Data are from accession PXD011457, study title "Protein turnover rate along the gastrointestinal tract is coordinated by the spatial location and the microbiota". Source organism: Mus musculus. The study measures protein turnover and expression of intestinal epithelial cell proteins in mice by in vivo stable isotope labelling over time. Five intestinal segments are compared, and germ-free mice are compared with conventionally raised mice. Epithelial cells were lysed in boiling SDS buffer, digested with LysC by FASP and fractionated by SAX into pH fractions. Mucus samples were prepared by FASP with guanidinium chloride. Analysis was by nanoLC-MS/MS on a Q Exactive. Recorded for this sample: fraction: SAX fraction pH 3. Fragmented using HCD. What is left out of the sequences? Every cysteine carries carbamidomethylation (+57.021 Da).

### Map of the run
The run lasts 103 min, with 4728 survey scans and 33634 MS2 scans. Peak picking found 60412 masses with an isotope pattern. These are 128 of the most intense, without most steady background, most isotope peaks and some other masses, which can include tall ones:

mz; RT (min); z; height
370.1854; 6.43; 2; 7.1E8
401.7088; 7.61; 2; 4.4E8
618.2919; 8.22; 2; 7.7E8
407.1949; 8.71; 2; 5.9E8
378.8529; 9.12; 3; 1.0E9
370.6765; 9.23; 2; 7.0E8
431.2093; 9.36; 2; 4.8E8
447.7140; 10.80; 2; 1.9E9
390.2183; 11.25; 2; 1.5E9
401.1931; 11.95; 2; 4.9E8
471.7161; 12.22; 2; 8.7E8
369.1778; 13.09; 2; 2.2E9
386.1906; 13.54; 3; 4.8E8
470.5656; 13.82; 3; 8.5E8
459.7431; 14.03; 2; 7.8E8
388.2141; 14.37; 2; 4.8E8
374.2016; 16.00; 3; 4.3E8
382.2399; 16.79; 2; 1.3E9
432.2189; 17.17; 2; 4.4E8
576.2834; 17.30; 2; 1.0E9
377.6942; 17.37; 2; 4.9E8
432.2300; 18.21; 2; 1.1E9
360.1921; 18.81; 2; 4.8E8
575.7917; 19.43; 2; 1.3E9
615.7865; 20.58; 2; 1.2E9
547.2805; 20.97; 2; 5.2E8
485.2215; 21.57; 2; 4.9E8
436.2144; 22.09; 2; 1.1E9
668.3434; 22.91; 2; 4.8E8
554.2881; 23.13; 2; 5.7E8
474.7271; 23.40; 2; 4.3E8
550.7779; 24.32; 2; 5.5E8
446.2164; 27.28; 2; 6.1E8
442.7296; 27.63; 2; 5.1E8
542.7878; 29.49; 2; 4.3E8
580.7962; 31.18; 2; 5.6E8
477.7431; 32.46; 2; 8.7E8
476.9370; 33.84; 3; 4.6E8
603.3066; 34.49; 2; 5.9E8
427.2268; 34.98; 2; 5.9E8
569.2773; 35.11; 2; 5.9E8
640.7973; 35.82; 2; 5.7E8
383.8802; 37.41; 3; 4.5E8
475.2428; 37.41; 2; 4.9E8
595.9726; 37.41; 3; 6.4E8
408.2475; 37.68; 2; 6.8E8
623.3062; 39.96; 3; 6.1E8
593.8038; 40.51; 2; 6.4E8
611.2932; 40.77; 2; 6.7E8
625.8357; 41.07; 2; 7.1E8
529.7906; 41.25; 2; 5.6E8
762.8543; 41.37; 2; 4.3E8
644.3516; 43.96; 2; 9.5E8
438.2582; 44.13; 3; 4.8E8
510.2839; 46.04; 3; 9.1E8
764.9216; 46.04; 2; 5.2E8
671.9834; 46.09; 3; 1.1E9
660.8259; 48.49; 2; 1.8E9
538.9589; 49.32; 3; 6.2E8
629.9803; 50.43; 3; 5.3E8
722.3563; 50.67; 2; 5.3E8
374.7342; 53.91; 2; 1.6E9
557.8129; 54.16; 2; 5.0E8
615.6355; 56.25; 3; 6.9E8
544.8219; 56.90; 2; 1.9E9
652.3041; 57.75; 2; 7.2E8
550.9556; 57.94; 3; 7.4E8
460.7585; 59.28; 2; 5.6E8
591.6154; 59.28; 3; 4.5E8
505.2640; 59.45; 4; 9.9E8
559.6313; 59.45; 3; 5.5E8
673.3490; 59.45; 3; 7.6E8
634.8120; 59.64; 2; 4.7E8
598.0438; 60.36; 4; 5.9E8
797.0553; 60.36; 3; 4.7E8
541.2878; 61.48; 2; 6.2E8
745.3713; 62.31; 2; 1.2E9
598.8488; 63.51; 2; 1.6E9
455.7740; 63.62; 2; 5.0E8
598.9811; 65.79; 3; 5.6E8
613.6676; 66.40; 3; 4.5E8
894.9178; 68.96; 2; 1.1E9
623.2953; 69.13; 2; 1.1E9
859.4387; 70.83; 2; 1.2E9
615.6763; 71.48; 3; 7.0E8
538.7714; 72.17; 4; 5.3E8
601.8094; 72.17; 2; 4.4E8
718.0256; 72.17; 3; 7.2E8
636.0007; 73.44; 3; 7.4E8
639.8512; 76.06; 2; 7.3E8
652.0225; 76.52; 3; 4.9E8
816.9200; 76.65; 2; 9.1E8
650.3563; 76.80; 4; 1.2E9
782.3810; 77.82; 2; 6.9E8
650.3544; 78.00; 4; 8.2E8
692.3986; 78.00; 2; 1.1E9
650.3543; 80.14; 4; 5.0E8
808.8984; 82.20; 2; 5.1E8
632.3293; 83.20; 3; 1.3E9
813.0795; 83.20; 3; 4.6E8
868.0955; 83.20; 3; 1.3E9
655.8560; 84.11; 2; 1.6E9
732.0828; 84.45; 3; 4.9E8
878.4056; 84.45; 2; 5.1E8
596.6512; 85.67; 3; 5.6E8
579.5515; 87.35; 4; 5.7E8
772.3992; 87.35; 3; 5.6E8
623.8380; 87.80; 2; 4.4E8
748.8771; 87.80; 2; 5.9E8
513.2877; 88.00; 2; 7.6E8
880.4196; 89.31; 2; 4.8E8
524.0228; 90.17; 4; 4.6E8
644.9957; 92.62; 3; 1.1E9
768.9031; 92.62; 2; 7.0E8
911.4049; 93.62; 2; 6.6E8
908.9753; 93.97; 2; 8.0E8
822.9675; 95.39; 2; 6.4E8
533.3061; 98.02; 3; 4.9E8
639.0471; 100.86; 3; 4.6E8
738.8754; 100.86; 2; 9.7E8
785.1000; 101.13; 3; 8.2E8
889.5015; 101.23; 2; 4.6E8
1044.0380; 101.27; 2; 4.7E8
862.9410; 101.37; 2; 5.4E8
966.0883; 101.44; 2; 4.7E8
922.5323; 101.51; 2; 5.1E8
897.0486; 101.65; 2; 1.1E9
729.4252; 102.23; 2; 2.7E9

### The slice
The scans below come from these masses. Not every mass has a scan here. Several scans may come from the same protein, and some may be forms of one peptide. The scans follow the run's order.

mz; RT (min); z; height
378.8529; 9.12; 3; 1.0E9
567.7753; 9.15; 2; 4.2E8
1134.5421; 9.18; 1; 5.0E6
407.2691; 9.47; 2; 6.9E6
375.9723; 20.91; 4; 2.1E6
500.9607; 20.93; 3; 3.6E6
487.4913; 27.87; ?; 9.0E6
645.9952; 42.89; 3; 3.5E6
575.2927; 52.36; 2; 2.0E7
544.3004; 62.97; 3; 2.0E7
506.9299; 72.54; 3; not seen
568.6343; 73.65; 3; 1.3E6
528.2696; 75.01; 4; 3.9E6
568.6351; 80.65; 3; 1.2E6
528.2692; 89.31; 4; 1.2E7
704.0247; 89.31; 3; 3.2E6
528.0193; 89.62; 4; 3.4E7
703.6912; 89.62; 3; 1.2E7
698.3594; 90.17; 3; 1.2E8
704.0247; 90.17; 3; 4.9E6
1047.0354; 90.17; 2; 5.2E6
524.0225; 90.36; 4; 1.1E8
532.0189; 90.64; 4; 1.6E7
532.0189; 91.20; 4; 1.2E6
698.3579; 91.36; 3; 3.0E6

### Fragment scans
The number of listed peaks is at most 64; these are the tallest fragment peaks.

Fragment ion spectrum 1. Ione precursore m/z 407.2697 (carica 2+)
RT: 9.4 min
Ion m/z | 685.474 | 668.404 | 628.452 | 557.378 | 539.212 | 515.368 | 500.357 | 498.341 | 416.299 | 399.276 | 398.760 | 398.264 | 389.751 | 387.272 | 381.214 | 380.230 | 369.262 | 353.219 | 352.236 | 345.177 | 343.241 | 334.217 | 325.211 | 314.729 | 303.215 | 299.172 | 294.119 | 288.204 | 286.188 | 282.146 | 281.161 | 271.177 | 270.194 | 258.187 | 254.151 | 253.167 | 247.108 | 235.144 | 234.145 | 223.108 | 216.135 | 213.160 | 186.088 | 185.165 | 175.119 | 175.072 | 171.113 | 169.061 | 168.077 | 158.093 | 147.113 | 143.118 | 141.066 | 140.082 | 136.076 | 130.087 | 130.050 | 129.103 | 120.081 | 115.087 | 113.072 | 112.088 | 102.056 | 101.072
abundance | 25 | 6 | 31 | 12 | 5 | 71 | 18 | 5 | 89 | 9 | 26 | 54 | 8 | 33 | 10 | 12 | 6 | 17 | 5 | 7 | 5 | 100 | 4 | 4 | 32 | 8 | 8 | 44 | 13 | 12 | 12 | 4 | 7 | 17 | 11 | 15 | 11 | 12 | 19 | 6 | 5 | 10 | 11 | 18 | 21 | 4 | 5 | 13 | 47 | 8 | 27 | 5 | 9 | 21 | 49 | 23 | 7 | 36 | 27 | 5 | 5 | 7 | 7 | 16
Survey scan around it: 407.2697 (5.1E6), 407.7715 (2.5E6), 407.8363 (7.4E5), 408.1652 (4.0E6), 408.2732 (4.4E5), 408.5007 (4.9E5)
Shortlist: {"QGLVIRK": "very strong"}
Ions assigned: 101.072 is a1, 112.088 is immonium R-NH3, 129.103 is y1-H2O, 130.087 is y1-NH3, 143.118 is int. GL-CO, 147.113 is y1, 158.093 is a2, 168.077 is b2-H2O, 169.061 is b2-NH3, 171.113 is int. GL, 185.165 is int. LV-CO, 186.088 is b2, 213.160 is int. LV, 258.187 is y4(2+), 270.194 is int. IR, 271.177 is a3, 281.161 is b3-H2O, 282.146 is b3-NH3, 286.188 is y2-NH3, 299.172 is b3, 303.215 is y2, 314.729 is y5(2+), 325.211 is b6-H2O(2+), 334.217 is b6(2+), 343.241 is y6(2+), 369.262 is int. VIR, 380.230 is b4-H2O, 381.214 is b4-NH3, 398.264 is parent-H2O(2+), 398.760 is parent-NH3(2+), 399.276 is y3-NH3, 416.299 is y3, 498.341 is y4-NH3, 515.368 is y4, 628.452 is y5, 685.474 is y6

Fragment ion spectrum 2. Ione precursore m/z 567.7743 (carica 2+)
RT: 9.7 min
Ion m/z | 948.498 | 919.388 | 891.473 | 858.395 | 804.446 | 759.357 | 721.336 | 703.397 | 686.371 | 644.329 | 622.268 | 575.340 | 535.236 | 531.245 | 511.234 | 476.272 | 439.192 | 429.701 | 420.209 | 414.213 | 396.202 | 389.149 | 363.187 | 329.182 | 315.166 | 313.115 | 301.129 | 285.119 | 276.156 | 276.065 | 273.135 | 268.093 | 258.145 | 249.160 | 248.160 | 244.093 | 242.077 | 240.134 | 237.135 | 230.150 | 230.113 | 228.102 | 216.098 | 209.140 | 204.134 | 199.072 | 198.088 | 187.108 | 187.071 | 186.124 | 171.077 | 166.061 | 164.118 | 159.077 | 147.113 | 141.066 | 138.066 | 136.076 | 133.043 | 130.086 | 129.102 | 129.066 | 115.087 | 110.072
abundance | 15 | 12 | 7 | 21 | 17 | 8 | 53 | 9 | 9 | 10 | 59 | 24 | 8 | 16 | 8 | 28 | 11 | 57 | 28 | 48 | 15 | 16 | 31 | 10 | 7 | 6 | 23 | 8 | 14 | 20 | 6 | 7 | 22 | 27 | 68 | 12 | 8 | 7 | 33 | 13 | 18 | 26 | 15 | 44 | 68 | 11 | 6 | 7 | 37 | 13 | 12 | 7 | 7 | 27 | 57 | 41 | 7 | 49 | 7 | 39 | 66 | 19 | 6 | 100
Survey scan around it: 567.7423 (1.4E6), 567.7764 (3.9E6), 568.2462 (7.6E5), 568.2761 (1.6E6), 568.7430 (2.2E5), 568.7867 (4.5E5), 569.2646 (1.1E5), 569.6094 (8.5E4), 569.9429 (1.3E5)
Shortlist: {"LYHVSDSEGK": "very strong"}
Ions assigned: 110.072 is immonium H, 129.102 is y1-H2O, 130.086 is y1-NH3, 136.076 is immonium Y, 147.113 is y1, 159.077 is int. EG-CO, 186.124 is y2-H2O, 187.071 is int. EG, 187.108 is y2-NH3, 204.134 is y2, 209.140 is int. HV-CO, 237.135 is int. HV, 249.160 is a2, 273.135 is int. YH-CO, 301.129 is int. YH, 315.166 is y3-H2O, 396.202 is b3-H2O, 414.213 is b3, 420.209 is y4, 429.701 is y8(2+), 439.192 is int. HVSD, 511.234 is y9(2+), 535.236 is y5, 622.268 is y6, 721.336 is y7, 858.395 is y8

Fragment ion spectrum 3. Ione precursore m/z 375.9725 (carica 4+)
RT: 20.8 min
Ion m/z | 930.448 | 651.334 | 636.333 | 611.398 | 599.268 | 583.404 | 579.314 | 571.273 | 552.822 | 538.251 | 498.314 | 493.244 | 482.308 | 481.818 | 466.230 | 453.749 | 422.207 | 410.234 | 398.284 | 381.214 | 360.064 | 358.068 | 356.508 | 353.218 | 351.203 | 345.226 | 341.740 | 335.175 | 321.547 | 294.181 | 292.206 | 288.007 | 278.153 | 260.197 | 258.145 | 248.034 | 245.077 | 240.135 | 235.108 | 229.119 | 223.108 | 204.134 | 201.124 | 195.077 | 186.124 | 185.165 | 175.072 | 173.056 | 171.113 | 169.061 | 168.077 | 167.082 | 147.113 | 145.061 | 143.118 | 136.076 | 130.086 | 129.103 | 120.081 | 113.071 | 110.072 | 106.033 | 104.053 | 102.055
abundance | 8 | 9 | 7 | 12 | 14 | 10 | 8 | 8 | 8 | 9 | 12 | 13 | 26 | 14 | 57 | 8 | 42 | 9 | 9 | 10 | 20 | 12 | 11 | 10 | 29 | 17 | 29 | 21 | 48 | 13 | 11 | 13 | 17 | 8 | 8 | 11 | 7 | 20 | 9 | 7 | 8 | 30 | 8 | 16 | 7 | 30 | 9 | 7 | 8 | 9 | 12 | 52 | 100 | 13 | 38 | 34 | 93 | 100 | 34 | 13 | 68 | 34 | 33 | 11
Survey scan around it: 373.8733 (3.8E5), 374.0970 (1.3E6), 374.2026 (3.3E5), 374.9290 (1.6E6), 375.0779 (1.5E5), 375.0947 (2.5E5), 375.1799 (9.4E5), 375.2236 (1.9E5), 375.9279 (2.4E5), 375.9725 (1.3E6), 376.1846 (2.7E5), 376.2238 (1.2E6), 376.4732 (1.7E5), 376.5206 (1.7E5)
Shortlist: {"QGLVIRKGGVASGMK": "strong"}
Ions assigned: 104.053 is immonium M, 129.103 is y1-H2O, 130.086 is y1-NH3, 147.113 is y1, 168.077 is b2-H2O, 169.061 is b2-NH3, 240.135 is int. VAS-H2O, 258.145 is int. VAS, 278.153 is y2, 335.175 is y3, 381.214 is b4-NH3, 422.207 is y4, 493.244 is y5

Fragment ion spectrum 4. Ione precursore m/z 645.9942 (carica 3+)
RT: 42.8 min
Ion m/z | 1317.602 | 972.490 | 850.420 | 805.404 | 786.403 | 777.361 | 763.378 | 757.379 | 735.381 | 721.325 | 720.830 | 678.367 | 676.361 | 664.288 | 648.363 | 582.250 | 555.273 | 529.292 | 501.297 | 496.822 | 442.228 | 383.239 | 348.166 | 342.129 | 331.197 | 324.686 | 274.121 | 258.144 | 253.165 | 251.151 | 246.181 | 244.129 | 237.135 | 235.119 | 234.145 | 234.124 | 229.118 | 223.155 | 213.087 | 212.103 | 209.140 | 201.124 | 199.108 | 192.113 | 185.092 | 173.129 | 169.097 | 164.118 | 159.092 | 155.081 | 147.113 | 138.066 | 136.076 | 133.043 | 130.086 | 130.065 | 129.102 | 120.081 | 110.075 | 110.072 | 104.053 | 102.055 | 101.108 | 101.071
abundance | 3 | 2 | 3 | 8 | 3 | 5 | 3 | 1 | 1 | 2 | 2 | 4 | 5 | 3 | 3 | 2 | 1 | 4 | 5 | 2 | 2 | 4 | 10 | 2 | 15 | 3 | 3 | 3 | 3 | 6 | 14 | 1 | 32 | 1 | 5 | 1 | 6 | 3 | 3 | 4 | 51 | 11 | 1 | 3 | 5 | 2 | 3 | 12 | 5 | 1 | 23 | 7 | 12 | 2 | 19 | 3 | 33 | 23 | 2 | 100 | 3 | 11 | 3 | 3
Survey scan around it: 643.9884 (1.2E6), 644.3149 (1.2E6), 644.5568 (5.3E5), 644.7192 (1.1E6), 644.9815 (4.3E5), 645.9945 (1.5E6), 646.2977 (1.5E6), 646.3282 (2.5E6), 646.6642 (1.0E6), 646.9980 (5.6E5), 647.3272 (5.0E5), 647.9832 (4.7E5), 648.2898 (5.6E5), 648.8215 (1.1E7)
Shortlist: {"HVETN[Deamidated]SCDVQRLLHVK": "strong"}
Ions assigned: 101.071 is immonium Q, 101.108 is immonium K, 102.055 is immonium E, 110.072 is immonium H, 129.102 is y1-H2O, 130.086 is y1-NH3, 133.043 is immonium C(cam), 147.113 is y1, 201.124 is int. VE-CO, 209.140 is a2, 223.155 is int. LH-CO, 229.118 is int. VE, 237.135 is b2, 246.181 is y2, 251.151 is int. LH, 348.166 is b3-H2O, 383.239 is y3, 496.822 is y8(2+), 582.250 is b5, 664.288 is b11(2+), 720.830 is b12(2+), 735.381 is y12(2+), 850.420 is y14(2+)

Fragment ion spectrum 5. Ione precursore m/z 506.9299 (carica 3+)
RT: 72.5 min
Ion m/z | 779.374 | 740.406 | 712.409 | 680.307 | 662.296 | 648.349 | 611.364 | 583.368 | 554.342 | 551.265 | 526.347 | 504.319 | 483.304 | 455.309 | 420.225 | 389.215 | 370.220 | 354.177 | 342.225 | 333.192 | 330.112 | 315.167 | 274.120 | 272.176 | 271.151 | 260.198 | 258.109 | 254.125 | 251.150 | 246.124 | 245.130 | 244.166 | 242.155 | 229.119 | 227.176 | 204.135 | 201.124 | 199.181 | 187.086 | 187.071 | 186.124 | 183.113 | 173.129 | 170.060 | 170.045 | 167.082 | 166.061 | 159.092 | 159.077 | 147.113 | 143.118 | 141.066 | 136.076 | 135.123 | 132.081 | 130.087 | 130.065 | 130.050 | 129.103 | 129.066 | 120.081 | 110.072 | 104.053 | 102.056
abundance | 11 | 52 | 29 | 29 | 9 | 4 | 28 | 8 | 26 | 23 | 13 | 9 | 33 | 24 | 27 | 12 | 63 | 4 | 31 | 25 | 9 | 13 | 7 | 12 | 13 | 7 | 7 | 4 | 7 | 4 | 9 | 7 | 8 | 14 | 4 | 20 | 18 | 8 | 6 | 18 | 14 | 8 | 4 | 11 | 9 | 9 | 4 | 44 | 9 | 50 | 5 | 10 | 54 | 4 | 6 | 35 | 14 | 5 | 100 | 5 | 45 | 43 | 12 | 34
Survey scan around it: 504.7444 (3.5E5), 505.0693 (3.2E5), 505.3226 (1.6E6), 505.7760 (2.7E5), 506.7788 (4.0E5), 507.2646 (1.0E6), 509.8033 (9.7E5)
Shortlist: {"RNVLAGEVEMSWK": "very strong"}
Ions assigned: 102.056 is immonium E, 104.053 is immonium M, 129.066 is int. AG, 129.103 is y1-H2O, 130.087 is y1-NH3, 147.113 is y1, 159.077 is int. GE-CO, 159.092 is immonium W, 187.071 is int. GE, 201.124 is int. EV-CO, 229.119 is int. EV, 242.155 is b4(2+), 246.124 is int. SW-CO, 254.125 is b2-NH3, 258.109 is int. AGE, 271.151 is b2, 274.120 is int. SW, 333.192 is y2, 342.225 is a3, 370.220 is b3, 420.225 is y3, 455.309 is a4, 483.304 is b4, 526.347 is a5, 551.265 is y4, 554.342 is b5, 583.368 is a6, 611.364 is b6, 662.296 is y5-H2O, 680.307 is y5, 712.409 is a7, 740.406 is b7, 779.374 is y6

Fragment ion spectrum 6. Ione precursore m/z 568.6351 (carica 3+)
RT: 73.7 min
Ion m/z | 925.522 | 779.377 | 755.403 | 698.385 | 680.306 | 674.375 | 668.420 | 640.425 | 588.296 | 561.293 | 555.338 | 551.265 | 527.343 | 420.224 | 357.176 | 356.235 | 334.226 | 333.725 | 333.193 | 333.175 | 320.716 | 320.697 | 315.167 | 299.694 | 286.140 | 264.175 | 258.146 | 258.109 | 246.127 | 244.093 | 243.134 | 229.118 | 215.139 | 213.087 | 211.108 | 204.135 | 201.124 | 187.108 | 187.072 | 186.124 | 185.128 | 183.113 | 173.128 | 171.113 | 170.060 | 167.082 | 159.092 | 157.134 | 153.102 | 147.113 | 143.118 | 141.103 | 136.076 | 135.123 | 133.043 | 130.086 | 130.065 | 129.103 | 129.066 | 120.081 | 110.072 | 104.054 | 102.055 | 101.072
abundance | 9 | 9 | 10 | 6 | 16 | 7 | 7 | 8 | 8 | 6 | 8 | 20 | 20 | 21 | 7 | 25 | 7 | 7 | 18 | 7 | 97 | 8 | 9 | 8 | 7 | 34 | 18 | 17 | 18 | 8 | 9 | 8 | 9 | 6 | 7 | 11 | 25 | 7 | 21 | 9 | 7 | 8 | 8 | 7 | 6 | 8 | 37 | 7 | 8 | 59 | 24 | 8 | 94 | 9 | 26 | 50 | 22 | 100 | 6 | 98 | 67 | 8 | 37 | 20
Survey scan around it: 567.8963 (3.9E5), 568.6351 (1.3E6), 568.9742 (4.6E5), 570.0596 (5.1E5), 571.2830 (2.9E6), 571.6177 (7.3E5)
Relative to scan 5, this peptide measures about 185.12 Da heavier. The peaks in common include scan 5's y1, y2, y3, y4, y5 and y6. Shifted by that mass: that scan's b3 to 555.338 (b5 here), b4 to 668.420 (b6 here), b7 to 925.522 (b9 here).
Shortlist: {"GKRNVLAGEVEMSWK": "very strong"}
Ions assigned: 102.055 is immonium E, 104.054 is immonium M, 129.103 is y1-H2O, 130.086 is y1-NH3, 147.113 is y1, 159.092 is immonium W, 186.124 is b2, 258.109 is int. AGE, 286.140 is int. GEV, 333.193 is y2, 357.176 is int. AGEV, 420.224 is y3, 527.343 is a5, 551.265 is y4, 555.338 is b5, 640.425 is a6, 668.420 is b6, 680.306 is y5, 779.377 is y6, 925.522 is b9

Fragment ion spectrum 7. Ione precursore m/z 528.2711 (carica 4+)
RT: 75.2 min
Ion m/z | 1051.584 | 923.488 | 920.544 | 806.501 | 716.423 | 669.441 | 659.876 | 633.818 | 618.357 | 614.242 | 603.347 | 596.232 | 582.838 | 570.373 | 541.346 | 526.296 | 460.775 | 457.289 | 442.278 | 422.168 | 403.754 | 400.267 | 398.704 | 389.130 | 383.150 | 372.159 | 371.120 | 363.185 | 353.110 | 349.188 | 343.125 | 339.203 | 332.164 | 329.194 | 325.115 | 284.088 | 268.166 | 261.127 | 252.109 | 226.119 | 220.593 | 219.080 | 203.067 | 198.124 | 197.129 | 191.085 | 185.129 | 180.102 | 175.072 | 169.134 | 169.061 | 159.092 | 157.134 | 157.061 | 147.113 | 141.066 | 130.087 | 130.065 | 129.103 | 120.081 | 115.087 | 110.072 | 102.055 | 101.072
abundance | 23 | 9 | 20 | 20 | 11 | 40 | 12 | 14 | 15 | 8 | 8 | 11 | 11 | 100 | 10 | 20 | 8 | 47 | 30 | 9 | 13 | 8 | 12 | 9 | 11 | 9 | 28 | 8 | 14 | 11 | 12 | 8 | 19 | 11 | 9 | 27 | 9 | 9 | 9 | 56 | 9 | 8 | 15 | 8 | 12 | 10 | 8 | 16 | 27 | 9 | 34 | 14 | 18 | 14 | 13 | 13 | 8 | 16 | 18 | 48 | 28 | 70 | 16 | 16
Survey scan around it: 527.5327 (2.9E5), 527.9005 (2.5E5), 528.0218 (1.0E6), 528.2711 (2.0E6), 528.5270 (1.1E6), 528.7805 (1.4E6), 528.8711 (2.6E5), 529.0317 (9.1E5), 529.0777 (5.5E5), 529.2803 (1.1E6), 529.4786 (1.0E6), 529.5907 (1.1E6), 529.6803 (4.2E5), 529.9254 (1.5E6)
Shortlist: {"EGDSPQLM[Oxidation]AIMNHVLGPRK isolated at M+1": "very strong"}
Ions assigned: 101.072 is immonium Q, 102.055 is a1, 110.072 is immonium H, 129.103 is y1-H2O, 130.087 is y1-NH3, 147.113 is y1, 157.134 is int. AI-CO, 169.061 is b2-H2O, 175.072 is int. DS-CO, 185.129 is int. AI, 191.085 is int. M[Oxidation]A-CO, 198.124 is int. PQ-CO, 203.067 is int. DS, 219.080 is int. M[Oxidation]A, 226.119 is int. PQ, 252.109 is int. NH, 261.127 is int. LM[Oxidation], 268.166 is int. LGP, 284.088 is b3-H2O, 332.164 is int. LM[Oxidation]A, 339.203 is int. PQL, 371.120 is b4-H2O, 383.150 is int. MNH, 389.130 is b4, 400.267 is y3, 403.754 is y7(2+), 457.289 is y4, 460.775 is y8(2+), 526.296 is y9(2+), 570.373 is y5, 582.838 is y10(2+), 596.232 is b6-H2O, 614.242 is b6, 618.357 is y11(2+), 669.441 is y6, 806.501 is y7, 920.544 is y8, 1051.584 is y9

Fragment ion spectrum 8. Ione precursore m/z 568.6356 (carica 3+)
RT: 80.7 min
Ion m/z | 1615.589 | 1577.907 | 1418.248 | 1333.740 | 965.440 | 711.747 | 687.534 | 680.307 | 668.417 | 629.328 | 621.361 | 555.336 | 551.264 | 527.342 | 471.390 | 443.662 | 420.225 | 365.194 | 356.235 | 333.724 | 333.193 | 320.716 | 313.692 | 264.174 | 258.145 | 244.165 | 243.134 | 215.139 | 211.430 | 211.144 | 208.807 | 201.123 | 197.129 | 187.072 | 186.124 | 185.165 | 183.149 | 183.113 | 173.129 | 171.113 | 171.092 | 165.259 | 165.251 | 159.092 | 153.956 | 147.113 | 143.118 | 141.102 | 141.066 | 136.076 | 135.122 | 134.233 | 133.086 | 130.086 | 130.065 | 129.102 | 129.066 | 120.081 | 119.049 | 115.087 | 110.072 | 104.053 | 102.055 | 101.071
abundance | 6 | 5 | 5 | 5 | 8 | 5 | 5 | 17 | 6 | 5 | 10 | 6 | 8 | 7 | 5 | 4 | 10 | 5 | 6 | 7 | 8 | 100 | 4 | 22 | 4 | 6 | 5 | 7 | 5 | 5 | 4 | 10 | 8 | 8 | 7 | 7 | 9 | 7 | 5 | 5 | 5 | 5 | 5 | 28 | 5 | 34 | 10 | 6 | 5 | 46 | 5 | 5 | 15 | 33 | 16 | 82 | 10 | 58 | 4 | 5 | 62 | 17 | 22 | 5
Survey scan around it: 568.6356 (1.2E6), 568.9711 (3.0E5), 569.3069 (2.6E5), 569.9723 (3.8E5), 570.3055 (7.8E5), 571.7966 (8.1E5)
The same precursor as scan 6, but 7 min later. Shared peaks include that scan's b2, b5, b6, y1, y2, y3, y4 and y5.
Shortlist: {"GKRNVLAGEVEMSWK": "very strong"}
Ions assigned: 102.055 is immonium E, 104.053 is immonium M, 129.102 is y1-H2O, 130.086 is y1-NH3, 147.113 is y1, 159.092 is immonium W, 186.124 is b2, 333.193 is y2, 420.225 is y3, 527.342 is a5, 551.264 is y4, 555.336 is b5, 668.417 is b6, 680.307 is y5, 965.440 is y8

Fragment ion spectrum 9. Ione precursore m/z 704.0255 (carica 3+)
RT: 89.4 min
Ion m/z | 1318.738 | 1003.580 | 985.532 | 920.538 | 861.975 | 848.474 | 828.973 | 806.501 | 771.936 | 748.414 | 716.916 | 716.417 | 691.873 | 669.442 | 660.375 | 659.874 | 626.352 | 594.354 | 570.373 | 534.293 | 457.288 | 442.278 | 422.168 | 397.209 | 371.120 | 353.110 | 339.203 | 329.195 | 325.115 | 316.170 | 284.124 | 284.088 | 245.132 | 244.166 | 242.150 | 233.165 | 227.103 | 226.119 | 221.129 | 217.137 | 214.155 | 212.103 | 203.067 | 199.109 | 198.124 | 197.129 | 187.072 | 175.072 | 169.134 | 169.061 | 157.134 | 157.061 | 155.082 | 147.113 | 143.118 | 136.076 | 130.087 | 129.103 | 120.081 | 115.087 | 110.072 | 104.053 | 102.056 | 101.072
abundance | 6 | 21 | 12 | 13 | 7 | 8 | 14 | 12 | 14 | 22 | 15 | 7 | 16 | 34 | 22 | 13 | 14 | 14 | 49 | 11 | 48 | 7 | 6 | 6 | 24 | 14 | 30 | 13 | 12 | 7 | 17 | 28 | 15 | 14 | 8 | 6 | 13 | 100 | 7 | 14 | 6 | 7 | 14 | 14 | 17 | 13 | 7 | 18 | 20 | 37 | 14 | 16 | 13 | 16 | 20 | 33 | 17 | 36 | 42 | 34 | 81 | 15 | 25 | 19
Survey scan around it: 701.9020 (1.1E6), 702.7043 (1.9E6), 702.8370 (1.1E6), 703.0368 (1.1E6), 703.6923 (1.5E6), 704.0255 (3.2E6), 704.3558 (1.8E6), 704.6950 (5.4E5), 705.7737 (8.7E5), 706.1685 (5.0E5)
Shortlist: {"EGDSPQLMAIM[Oxidation]NHVLGPRK isolated at M+1": "very strong"}
Ions assigned: 101.072 is immonium Q, 102.056 is a1, 104.053 is immonium M, 110.072 is immonium H, 129.103 is y1-H2O, 130.087 is y1-NH3, 147.113 is y1, 169.061 is b2-H2O, 187.072 is b2, 284.088 is b3-H2O, 316.170 is int. LMA, 339.203 is int. PQL, 371.120 is b4-H2O, 457.288 is y4, 534.293 is y9(2+), 570.373 is y5, 594.354 is y11-CH4SO(2+), 626.352 is y11(2+), 659.874 is y12-CH4SO(2+), 660.375 is y12-CH4SO(2+) 13C, 669.442 is y6, 691.873 is y12(2+), 716.417 is y13-CH4SO(2+), 716.916 is y13-CH4SO(2+) 13C, 748.414 is y13(2+), 806.501 is y7, 920.538 is y8, 1003.580 is y9-CH4SO, 1318.738 is y12-CH4SO

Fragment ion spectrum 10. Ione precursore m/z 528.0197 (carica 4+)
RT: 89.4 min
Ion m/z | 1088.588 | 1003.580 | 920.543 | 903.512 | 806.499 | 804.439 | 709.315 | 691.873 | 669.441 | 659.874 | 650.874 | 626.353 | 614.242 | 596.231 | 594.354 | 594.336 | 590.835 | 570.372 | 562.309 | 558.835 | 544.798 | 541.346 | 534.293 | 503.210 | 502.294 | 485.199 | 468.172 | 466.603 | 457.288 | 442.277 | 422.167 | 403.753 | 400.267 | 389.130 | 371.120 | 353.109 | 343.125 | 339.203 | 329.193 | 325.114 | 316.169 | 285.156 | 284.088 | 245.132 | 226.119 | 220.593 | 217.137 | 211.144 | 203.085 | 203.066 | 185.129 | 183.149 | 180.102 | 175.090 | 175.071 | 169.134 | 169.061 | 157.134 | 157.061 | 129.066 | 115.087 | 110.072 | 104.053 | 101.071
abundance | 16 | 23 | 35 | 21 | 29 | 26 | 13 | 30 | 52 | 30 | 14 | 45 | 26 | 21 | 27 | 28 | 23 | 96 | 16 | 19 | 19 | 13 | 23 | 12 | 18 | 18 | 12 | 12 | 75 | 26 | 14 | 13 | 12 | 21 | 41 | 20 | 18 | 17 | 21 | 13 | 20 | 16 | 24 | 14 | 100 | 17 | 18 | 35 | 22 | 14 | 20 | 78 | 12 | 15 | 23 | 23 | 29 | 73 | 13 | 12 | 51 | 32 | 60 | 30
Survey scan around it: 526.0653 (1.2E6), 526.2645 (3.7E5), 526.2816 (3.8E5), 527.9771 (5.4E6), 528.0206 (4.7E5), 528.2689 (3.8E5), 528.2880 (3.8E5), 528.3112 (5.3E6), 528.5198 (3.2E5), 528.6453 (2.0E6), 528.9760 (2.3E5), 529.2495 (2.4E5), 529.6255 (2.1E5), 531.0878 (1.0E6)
Shortlist: {"EGDSPQLMAIM[Oxidation]NHVLGPRK": "very strong"}
Ions assigned: 101.071 is immonium Q, 104.053 is immonium M, 110.072 is immonium H, 157.134 is int. AI-CO, 169.061 is b2-H2O, 175.071 is int. DS-CO, 175.090 is int. MA-CO, 185.129 is int. AI, 203.066 is int. DS, 203.085 is int. MA, 217.137 is int. LM-CO, 226.119 is int. PQ, 245.132 is int. LM, 284.088 is b3-H2O, 316.169 is int. LMA, 339.203 is int. PQL, 371.120 is b4-H2O, 389.130 is b4, 400.267 is y3, 403.753 is y7(2+), 457.288 is y4, 468.172 is b5-H2O, 502.294 is y9-CH4SO(2+), 534.293 is y9(2+), 558.835 is y10-CH4SO(2+), 570.372 is y5, 590.835 is y10(2+), 594.354 is y11-CH4SO(2+), 596.231 is b6-H2O, 614.242 is b6, 626.353 is y11(2+), 659.874 is y12-CH4SO(2+), 669.441 is y6, 691.873 is y12(2+), 709.315 is b7-H2O, 806.499 is y7, 903.512 is y8-NH3, 920.543 is y8, 1003.580 is y9-CH4SO

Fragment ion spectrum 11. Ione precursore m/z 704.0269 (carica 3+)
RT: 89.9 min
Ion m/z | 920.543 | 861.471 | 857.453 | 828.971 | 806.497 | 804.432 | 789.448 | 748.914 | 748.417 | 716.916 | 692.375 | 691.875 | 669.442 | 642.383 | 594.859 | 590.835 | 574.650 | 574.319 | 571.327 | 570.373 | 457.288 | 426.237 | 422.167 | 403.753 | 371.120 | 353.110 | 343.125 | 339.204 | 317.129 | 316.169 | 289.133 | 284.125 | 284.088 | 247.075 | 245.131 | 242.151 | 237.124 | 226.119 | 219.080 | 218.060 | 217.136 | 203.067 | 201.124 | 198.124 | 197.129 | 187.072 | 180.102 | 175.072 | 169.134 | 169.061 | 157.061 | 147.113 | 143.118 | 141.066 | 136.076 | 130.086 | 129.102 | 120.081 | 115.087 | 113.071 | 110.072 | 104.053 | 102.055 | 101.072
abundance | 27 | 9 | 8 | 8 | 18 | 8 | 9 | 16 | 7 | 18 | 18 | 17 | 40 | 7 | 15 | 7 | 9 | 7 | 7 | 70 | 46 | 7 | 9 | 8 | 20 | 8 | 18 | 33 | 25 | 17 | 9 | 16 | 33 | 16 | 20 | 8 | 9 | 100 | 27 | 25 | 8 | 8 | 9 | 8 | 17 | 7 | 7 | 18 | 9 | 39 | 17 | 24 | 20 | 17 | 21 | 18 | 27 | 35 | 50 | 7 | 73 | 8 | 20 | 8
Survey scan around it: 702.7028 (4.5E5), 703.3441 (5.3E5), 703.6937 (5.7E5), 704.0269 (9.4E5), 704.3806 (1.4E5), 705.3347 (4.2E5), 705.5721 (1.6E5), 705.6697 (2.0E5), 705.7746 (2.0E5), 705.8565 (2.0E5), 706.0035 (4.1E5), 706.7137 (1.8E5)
Shortlist: {"EGDSPQLMAIM[Oxidation]NHVLGPRK isolated at M+1": "strong", "EGDSPQLM[Oxidation]AIMNHVLGPRK isolated at M+1": "very weak"}
Positional isomers that this scan does not fully resolve.
Ions assigned (best match): 101.072 is immonium Q, 102.055 is a1, 104.053 is immonium M, 110.072 is immonium H, 129.102 is y1-H2O, 130.086 is y1-NH3, 147.113 is y1, 169.061 is b2-H2O, 187.072 is b2, 284.088 is b3-H2O, 316.169 is int. LMA, 339.204 is int. PQL, 371.120 is b4-H2O, 403.753 is y7(2+), 426.237 is int. SPQL, 457.288 is y4, 570.373 is y5, 590.835 is y10(2+), 669.442 is y6, 691.875 is y12(2+), 692.375 is y12(2+) 13C, 748.417 is y13(2+), 748.914 is y13(2+) 13C, 806.497 is y7, 920.543 is y8

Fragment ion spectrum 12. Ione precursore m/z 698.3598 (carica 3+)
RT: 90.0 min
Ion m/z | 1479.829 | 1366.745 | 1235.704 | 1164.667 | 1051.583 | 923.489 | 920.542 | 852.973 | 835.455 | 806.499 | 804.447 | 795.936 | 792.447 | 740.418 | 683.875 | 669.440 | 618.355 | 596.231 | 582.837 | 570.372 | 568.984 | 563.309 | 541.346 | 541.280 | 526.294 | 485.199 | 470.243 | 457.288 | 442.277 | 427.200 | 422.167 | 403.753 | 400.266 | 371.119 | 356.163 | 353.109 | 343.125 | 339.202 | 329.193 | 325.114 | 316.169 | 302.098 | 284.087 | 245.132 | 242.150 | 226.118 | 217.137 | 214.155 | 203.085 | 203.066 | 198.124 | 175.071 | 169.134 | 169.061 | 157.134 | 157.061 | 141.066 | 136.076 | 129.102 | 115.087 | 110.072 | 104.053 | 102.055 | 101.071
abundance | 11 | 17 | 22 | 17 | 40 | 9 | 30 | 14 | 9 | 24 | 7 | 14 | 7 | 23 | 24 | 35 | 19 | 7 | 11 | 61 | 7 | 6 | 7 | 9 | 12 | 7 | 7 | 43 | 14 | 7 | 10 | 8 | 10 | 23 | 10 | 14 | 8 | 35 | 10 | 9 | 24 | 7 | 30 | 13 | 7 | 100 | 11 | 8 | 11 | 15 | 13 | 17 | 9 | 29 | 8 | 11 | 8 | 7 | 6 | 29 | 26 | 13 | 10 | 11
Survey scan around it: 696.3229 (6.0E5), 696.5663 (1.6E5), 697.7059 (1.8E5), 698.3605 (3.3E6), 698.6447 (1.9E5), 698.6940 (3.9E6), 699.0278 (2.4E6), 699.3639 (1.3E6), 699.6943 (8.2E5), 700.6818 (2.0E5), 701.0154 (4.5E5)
Relative to scan 10, the neutral mass is about 15.99 Da lighter. Recurring here: that scan's y3, y4, y5, y6, y7, y7(2+) and y8. Shifted by that mass, divided by the ion's charge: that scan's y9(2+) to 526.294, y10(2+) to 582.837, y11(2+) to 618.355, y12(2+) to 683.875.
Shortlist: {"EGDSPQLMAIMNHVLGPRK": "very strong"}
Ions assigned: 101.071 is immonium Q, 102.055 is a1, 104.053 is immonium M, 110.072 is immonium H, 129.102 is y1-H2O, 169.061 is b2-H2O, 175.071 is int. DS-CO, 198.124 is int. PQ-CO, 203.066 is int. DS, 203.085 is int. MA, 214.155 is int. QL-CO, 217.137 is int. LM-CO, 226.118 is int. PQ, 242.150 is int. QL, 245.132 is int. LM, 284.087 is b3-H2O, 302.098 is b3, 316.169 is int. LMA, 339.202 is int. PQL, 371.119 is b4-H2O, 400.266 is y3, 403.753 is y7(2+), 457.288 is y4, 470.243 is int. PQLM, 526.294 is y9(2+), 541.280 is int. PQLMA, 570.372 is y5, 582.837 is y10(2+), 596.231 is b6-H2O, 618.355 is y11(2+), 669.440 is y6, 683.875 is y12(2+), 740.418 is y13(2+), 795.936 is y14-NH3(2+), 804.447 is y14(2+), 806.499 is y7, 852.973 is y15(2+), 920.542 is y8, 1051.583 is y9, 1164.667 is y10, 1235.704 is y11, 1366.745 is y12, 1479.829 is y13

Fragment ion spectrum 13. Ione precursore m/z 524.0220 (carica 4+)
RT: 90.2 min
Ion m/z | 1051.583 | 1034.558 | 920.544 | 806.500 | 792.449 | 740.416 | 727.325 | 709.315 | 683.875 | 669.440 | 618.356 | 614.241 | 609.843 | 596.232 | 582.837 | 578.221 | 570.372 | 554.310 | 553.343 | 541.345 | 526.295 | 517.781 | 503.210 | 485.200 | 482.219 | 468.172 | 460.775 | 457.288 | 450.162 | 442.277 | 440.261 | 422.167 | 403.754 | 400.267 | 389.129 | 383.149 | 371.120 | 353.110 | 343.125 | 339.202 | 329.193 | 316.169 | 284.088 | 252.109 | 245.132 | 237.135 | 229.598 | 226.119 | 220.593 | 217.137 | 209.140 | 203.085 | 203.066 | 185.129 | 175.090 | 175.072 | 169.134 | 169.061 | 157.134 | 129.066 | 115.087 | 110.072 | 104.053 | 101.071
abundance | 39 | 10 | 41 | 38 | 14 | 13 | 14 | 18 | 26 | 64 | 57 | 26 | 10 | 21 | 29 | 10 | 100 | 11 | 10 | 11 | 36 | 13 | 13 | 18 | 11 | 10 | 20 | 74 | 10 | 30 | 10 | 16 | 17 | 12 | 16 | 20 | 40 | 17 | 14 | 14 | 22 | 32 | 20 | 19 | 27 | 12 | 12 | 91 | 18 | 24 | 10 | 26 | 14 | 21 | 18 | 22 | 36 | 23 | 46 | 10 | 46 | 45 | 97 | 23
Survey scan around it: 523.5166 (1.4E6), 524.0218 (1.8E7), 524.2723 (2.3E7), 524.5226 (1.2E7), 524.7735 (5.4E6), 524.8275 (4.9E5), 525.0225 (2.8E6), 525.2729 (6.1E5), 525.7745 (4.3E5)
The same neutral mass as scan 12, at another charge and at about the same time. Shared peaks include that scan's y7(2+), y8, y9, y9(2+), y10(2+), y11(2+), y12(2+) and y13(2+).
Shortlist: {"EGDSPQLMAIMNHVLGPRK": "very strong"}
Ions assigned: 101.071 is immonium Q, 104.053 is immonium M, 110.072 is immonium H, 157.134 is int. AI-CO, 169.061 is b2-H2O, 175.072 is int. DS-CO, 175.090 is int. MA-CO, 185.129 is int. AI, 203.066 is int. DS, 203.085 is int. MA, 209.140 is int. HV-CO, 217.137 is int. LM-CO, 226.119 is int. PQ, 237.135 is int. HV, 245.132 is int. LM, 252.109 is int. NH, 284.088 is b3-H2O, 316.169 is int. LMA, 339.202 is int. PQL, 371.120 is b4-H2O, 383.149 is int. MNH, 389.129 is b4, 400.267 is y3, 403.754 is y7(2+), 440.261 is y4-NH3, 457.288 is y4, 460.775 is y8(2+), 468.172 is b5-H2O, 482.219 is int. MNHV, 517.781 is y9-NH3(2+), 526.295 is y9(2+), 553.343 is y5-NH3, 570.372 is y5, 582.837 is y10(2+), 596.232 is b6-H2O, 609.843 is y11-NH3(2+), 614.241 is b6, 618.356 is y11(2+), 669.440 is y6, 683.875 is y12(2+), 709.315 is b7-H2O, 727.325 is b7, 740.416 is y13(2+), 806.500 is y7, 920.544 is y8, 1034.558 is y9-NH3, 1051.583 is y9

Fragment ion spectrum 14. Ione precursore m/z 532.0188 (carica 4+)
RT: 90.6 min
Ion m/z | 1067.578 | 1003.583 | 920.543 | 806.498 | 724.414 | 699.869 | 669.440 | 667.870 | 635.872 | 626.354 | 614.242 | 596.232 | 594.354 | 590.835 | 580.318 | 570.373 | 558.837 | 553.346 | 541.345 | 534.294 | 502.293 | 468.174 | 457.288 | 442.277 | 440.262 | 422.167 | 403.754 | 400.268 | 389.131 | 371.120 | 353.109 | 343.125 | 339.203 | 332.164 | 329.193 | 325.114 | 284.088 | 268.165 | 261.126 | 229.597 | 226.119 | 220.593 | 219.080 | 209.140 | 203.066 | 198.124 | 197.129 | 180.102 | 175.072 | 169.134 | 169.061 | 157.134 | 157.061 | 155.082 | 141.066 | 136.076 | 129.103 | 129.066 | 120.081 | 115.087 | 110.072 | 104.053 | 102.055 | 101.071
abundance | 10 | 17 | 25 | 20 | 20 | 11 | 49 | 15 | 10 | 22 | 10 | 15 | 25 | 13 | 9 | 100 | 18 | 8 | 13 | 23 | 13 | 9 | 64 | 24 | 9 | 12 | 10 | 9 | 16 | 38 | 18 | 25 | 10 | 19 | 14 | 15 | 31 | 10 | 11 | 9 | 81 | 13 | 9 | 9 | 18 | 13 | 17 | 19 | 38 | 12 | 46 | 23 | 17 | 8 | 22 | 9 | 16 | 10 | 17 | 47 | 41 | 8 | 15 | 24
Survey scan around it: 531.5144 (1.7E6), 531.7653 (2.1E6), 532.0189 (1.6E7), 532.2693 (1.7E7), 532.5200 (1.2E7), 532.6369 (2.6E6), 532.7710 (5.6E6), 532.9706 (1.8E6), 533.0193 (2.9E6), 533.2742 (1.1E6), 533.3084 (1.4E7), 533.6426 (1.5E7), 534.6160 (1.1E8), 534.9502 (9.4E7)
Compared with scan 10, the neutral mass is about 16.00 Da heavier. The peaks in common include scan 10's y5, y6, y7, y7(2+), y8, y9(2+), y10(2+) and y11(2+). Moved by the same mass, divided by the ion's charge: scan 10's y12(2+) to 699.869.
Shortlist: {"EGDSPQLM[Oxidation]AIM[Oxidation]NHVLGPRK": "very strong"}
Ions assigned: 101.071 is immonium Q, 102.055 is a1, 104.053 is immonium M, 110.072 is immonium H, 129.103 is y1-H2O, 155.082 is int. GP, 169.061 is b2-H2O, 175.072 is int. DS-CO, 198.124 is int. PQ-CO, 203.066 is int. DS, 219.080 is int. M[Oxidation]A, 226.119 is int. PQ, 261.126 is int. LM[Oxidation], 268.165 is int. LGP, 284.088 is b3-H2O, 332.164 is int. LM[Oxidation]A, 339.203 is int. PQL, 371.120 is b4-H2O, 389.131 is b4, 400.268 is y3, 403.754 is y7(2+), 440.262 is y4-NH3, 457.288 is y4, 468.174 is b5-H2O, 502.293 is y9-CH4SO(2+), 534.294 is y9(2+), 553.346 is y5-NH3, 558.837 is y10-CH4SO(2+), 570.373 is y5, 590.835 is y10(2+), 594.354 is y11-CH4SO(2+), 596.232 is b6-H2O, 614.242 is b6, 626.354 is y11(2+), 667.870 is y12-CH4SO(2+), 669.440 is y6, 699.869 is y12(2+), 806.498 is y7, 920.543 is y8, 1003.583 is y9-CH4SO, 1067.578 is y9

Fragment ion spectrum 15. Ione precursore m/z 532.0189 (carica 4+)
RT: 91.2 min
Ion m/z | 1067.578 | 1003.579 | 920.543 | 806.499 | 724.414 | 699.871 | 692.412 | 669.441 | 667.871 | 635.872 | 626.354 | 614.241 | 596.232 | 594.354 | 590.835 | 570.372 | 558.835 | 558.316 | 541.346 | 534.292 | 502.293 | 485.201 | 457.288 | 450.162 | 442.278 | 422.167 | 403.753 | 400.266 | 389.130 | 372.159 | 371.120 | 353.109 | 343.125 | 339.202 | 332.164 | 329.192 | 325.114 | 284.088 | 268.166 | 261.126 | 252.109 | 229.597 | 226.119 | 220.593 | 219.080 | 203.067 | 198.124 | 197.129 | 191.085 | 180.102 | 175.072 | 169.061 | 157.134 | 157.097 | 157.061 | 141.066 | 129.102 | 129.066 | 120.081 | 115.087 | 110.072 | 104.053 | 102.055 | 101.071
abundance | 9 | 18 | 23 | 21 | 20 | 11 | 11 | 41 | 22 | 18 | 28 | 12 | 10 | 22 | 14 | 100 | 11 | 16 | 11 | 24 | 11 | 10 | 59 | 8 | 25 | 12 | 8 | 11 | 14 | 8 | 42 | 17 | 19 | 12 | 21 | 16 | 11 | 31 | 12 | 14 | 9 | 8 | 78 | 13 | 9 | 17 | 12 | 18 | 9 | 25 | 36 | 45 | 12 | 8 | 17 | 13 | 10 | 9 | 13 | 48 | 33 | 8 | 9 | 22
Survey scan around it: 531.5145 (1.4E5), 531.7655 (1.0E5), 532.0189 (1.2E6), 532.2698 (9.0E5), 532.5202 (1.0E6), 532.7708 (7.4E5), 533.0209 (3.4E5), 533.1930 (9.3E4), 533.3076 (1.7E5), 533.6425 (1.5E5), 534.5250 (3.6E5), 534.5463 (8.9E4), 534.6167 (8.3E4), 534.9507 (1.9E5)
The same precursor as scan 14. The peaks in common include that scan's y7, y7(2+), y8, y9, y9(2+), y10(2+), y11(2+) and y12(2+).
Shortlist: {"EGDSPQLM[Oxidation]AIM[Oxidation]NHVLGPRK": "very strong"}
Ions assigned: 101.071 is immonium Q, 102.055 is a1, 104.053 is immonium M, 110.072 is immonium H, 129.102 is y1-H2O, 169.061 is b2-H2O, 175.072 is int. DS-CO, 191.085 is int. M[Oxidation]A-CO, 198.124 is int. PQ-CO, 203.067 is int. DS, 219.080 is int. M[Oxidation]A, 226.119 is int. PQ, 252.109 is int. NH, 261.126 is int. LM[Oxidation], 268.166 is int. LGP, 284.088 is b3-H2O, 332.164 is int. LM[Oxidation]A, 339.202 is int. PQL, 371.120 is b4-H2O, 389.130 is b4, 400.266 is y3, 403.753 is y7(2+), 457.288 is y4, 502.293 is y9-CH4SO(2+), 534.292 is y9(2+), 558.835 is y10-CH4SO(2+), 570.372 is y5, 590.835 is y10(2+), 594.354 is y11-CH4SO(2+), 596.232 is b6-H2O, 614.241 is b6, 626.354 is y11(2+), 667.871 is y12-CH4SO(2+), 669.441 is y6, 699.871 is y12(2+), 806.499 is y7, 920.543 is y8, 1003.579 is y9-CH4SO, 1067.578 is y9

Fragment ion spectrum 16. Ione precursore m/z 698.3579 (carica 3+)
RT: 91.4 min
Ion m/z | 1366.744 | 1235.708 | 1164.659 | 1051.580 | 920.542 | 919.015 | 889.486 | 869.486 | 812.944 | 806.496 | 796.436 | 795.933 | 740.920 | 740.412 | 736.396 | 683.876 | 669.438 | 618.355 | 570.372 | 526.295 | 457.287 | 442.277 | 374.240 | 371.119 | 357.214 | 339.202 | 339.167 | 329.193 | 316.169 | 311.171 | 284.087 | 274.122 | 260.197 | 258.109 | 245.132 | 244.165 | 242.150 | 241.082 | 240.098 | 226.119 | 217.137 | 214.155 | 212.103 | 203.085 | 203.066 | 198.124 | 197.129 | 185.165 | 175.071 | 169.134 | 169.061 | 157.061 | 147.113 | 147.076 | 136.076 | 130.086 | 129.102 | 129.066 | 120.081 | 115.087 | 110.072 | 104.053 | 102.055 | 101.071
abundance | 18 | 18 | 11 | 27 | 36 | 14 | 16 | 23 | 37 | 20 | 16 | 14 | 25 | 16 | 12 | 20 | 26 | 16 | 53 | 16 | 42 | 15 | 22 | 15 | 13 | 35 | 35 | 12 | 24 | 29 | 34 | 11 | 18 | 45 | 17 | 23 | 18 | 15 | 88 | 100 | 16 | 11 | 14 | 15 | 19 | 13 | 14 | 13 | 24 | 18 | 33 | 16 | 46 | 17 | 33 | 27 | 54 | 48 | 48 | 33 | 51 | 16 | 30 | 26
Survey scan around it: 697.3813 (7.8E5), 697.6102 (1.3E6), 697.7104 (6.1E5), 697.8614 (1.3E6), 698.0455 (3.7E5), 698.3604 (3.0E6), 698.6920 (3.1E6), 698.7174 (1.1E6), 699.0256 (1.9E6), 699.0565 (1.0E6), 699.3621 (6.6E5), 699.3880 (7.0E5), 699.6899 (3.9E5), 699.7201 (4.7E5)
The same precursor as scan 12. The peaks in common include scan 12's y9, y9(2+), y10, y11, y11(2+), y12, y12(2+) and y13(2+).
Shortlist: {"EGDSPQLMAIMNHVLGPRK": "very strong"}
Ions assigned: 101.071 is immonium Q, 102.055 is a1, 104.053 is immonium M, 110.072 is immonium H, 129.102 is y1-H2O, 130.086 is y1-NH3, 147.113 is y1, 169.061 is b2-H2O, 284.087 is b3-H2O, 316.169 is int. LMA, 339.202 is int. PQL, 371.119 is b4-H2O, 457.287 is y4, 526.295 is y9(2+), 570.372 is y5, 618.355 is y11(2+), 669.438 is y6, 683.876 is y12(2+), 740.412 is y13(2+), 740.920 is y13(2+) 13C, 795.933 is y14-NH3(2+), 796.436 is y14-NH3(2+) 13C, 806.496 is y7, 920.542 is y8, 1051.580 is y9, 1164.659 is y10, 1235.708 is y11, 1366.744 is y12

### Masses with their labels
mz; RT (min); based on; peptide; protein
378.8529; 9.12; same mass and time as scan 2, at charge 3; LYHVSDSEGK; Vil1
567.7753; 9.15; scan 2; LYHVSDSEGK; Vil1
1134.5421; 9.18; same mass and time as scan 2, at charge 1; LYHVSDSEGK; Vil1
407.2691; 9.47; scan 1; QGLVIRK; Vil1
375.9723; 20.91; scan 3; QGLVIRKGGVASGMK; Vil1
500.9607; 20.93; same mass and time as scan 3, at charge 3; QGLVIRKGGVASGMK; Vil1
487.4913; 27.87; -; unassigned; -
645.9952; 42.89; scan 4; HVETN[Deamidated]SCDVQRLLHVK; Vil1
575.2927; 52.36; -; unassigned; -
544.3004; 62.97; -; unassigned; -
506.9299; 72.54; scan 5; RNVLAGEVEMSWK; Vil1
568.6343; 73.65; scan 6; GKRNVLAGEVEMSWK; Vil1
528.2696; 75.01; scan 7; EGDSPQLM[Oxidation]AIMNHVLGPRK isolated at M+1; Vil1
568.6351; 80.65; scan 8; GKRNVLAGEVEMSWK; Vil1
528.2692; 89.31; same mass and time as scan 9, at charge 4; EGDSPQLMAIM[Oxidation]NHVLGPRK isolated at M+1; Vil1
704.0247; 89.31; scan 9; EGDSPQLMAIM[Oxidation]NHVLGPRK isolated at M+1; Vil1
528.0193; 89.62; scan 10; EGDSPQLMAIM[Oxidation]NHVLGPRK; Vil1
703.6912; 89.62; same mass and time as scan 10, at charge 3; EGDSPQLMAIM[Oxidation]NHVLGPRK; Vil1
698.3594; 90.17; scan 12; EGDSPQLMAIMNHVLGPRK; Vil1
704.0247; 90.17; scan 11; EGDSPQLMAIM[Oxidation]NHVLGPRK isolated at M+1 (site uncertain); Vil1
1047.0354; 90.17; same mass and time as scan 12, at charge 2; EGDSPQLMAIMNHVLGPRK; Vil1
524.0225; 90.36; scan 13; EGDSPQLMAIMNHVLGPRK; Vil1
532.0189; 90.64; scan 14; EGDSPQLM[Oxidation]AIM[Oxidation]NHVLGPRK; Vil1
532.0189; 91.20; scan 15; EGDSPQLM[Oxidation]AIM[Oxidation]NHVLGPRK; Vil1
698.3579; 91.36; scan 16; EGDSPQLMAIMNHVLGPRK; Vil1

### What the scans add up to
- Scans 1, 2, 3, 4, 5, 6, 7, 8, 9, 10, 11, 12, 13, 14, 15 and 16: 7 peptides of Villin-1 (Vil1, Q62468). These scans cover residues 113-158, 216-234 and 255-264 of its 827 residues.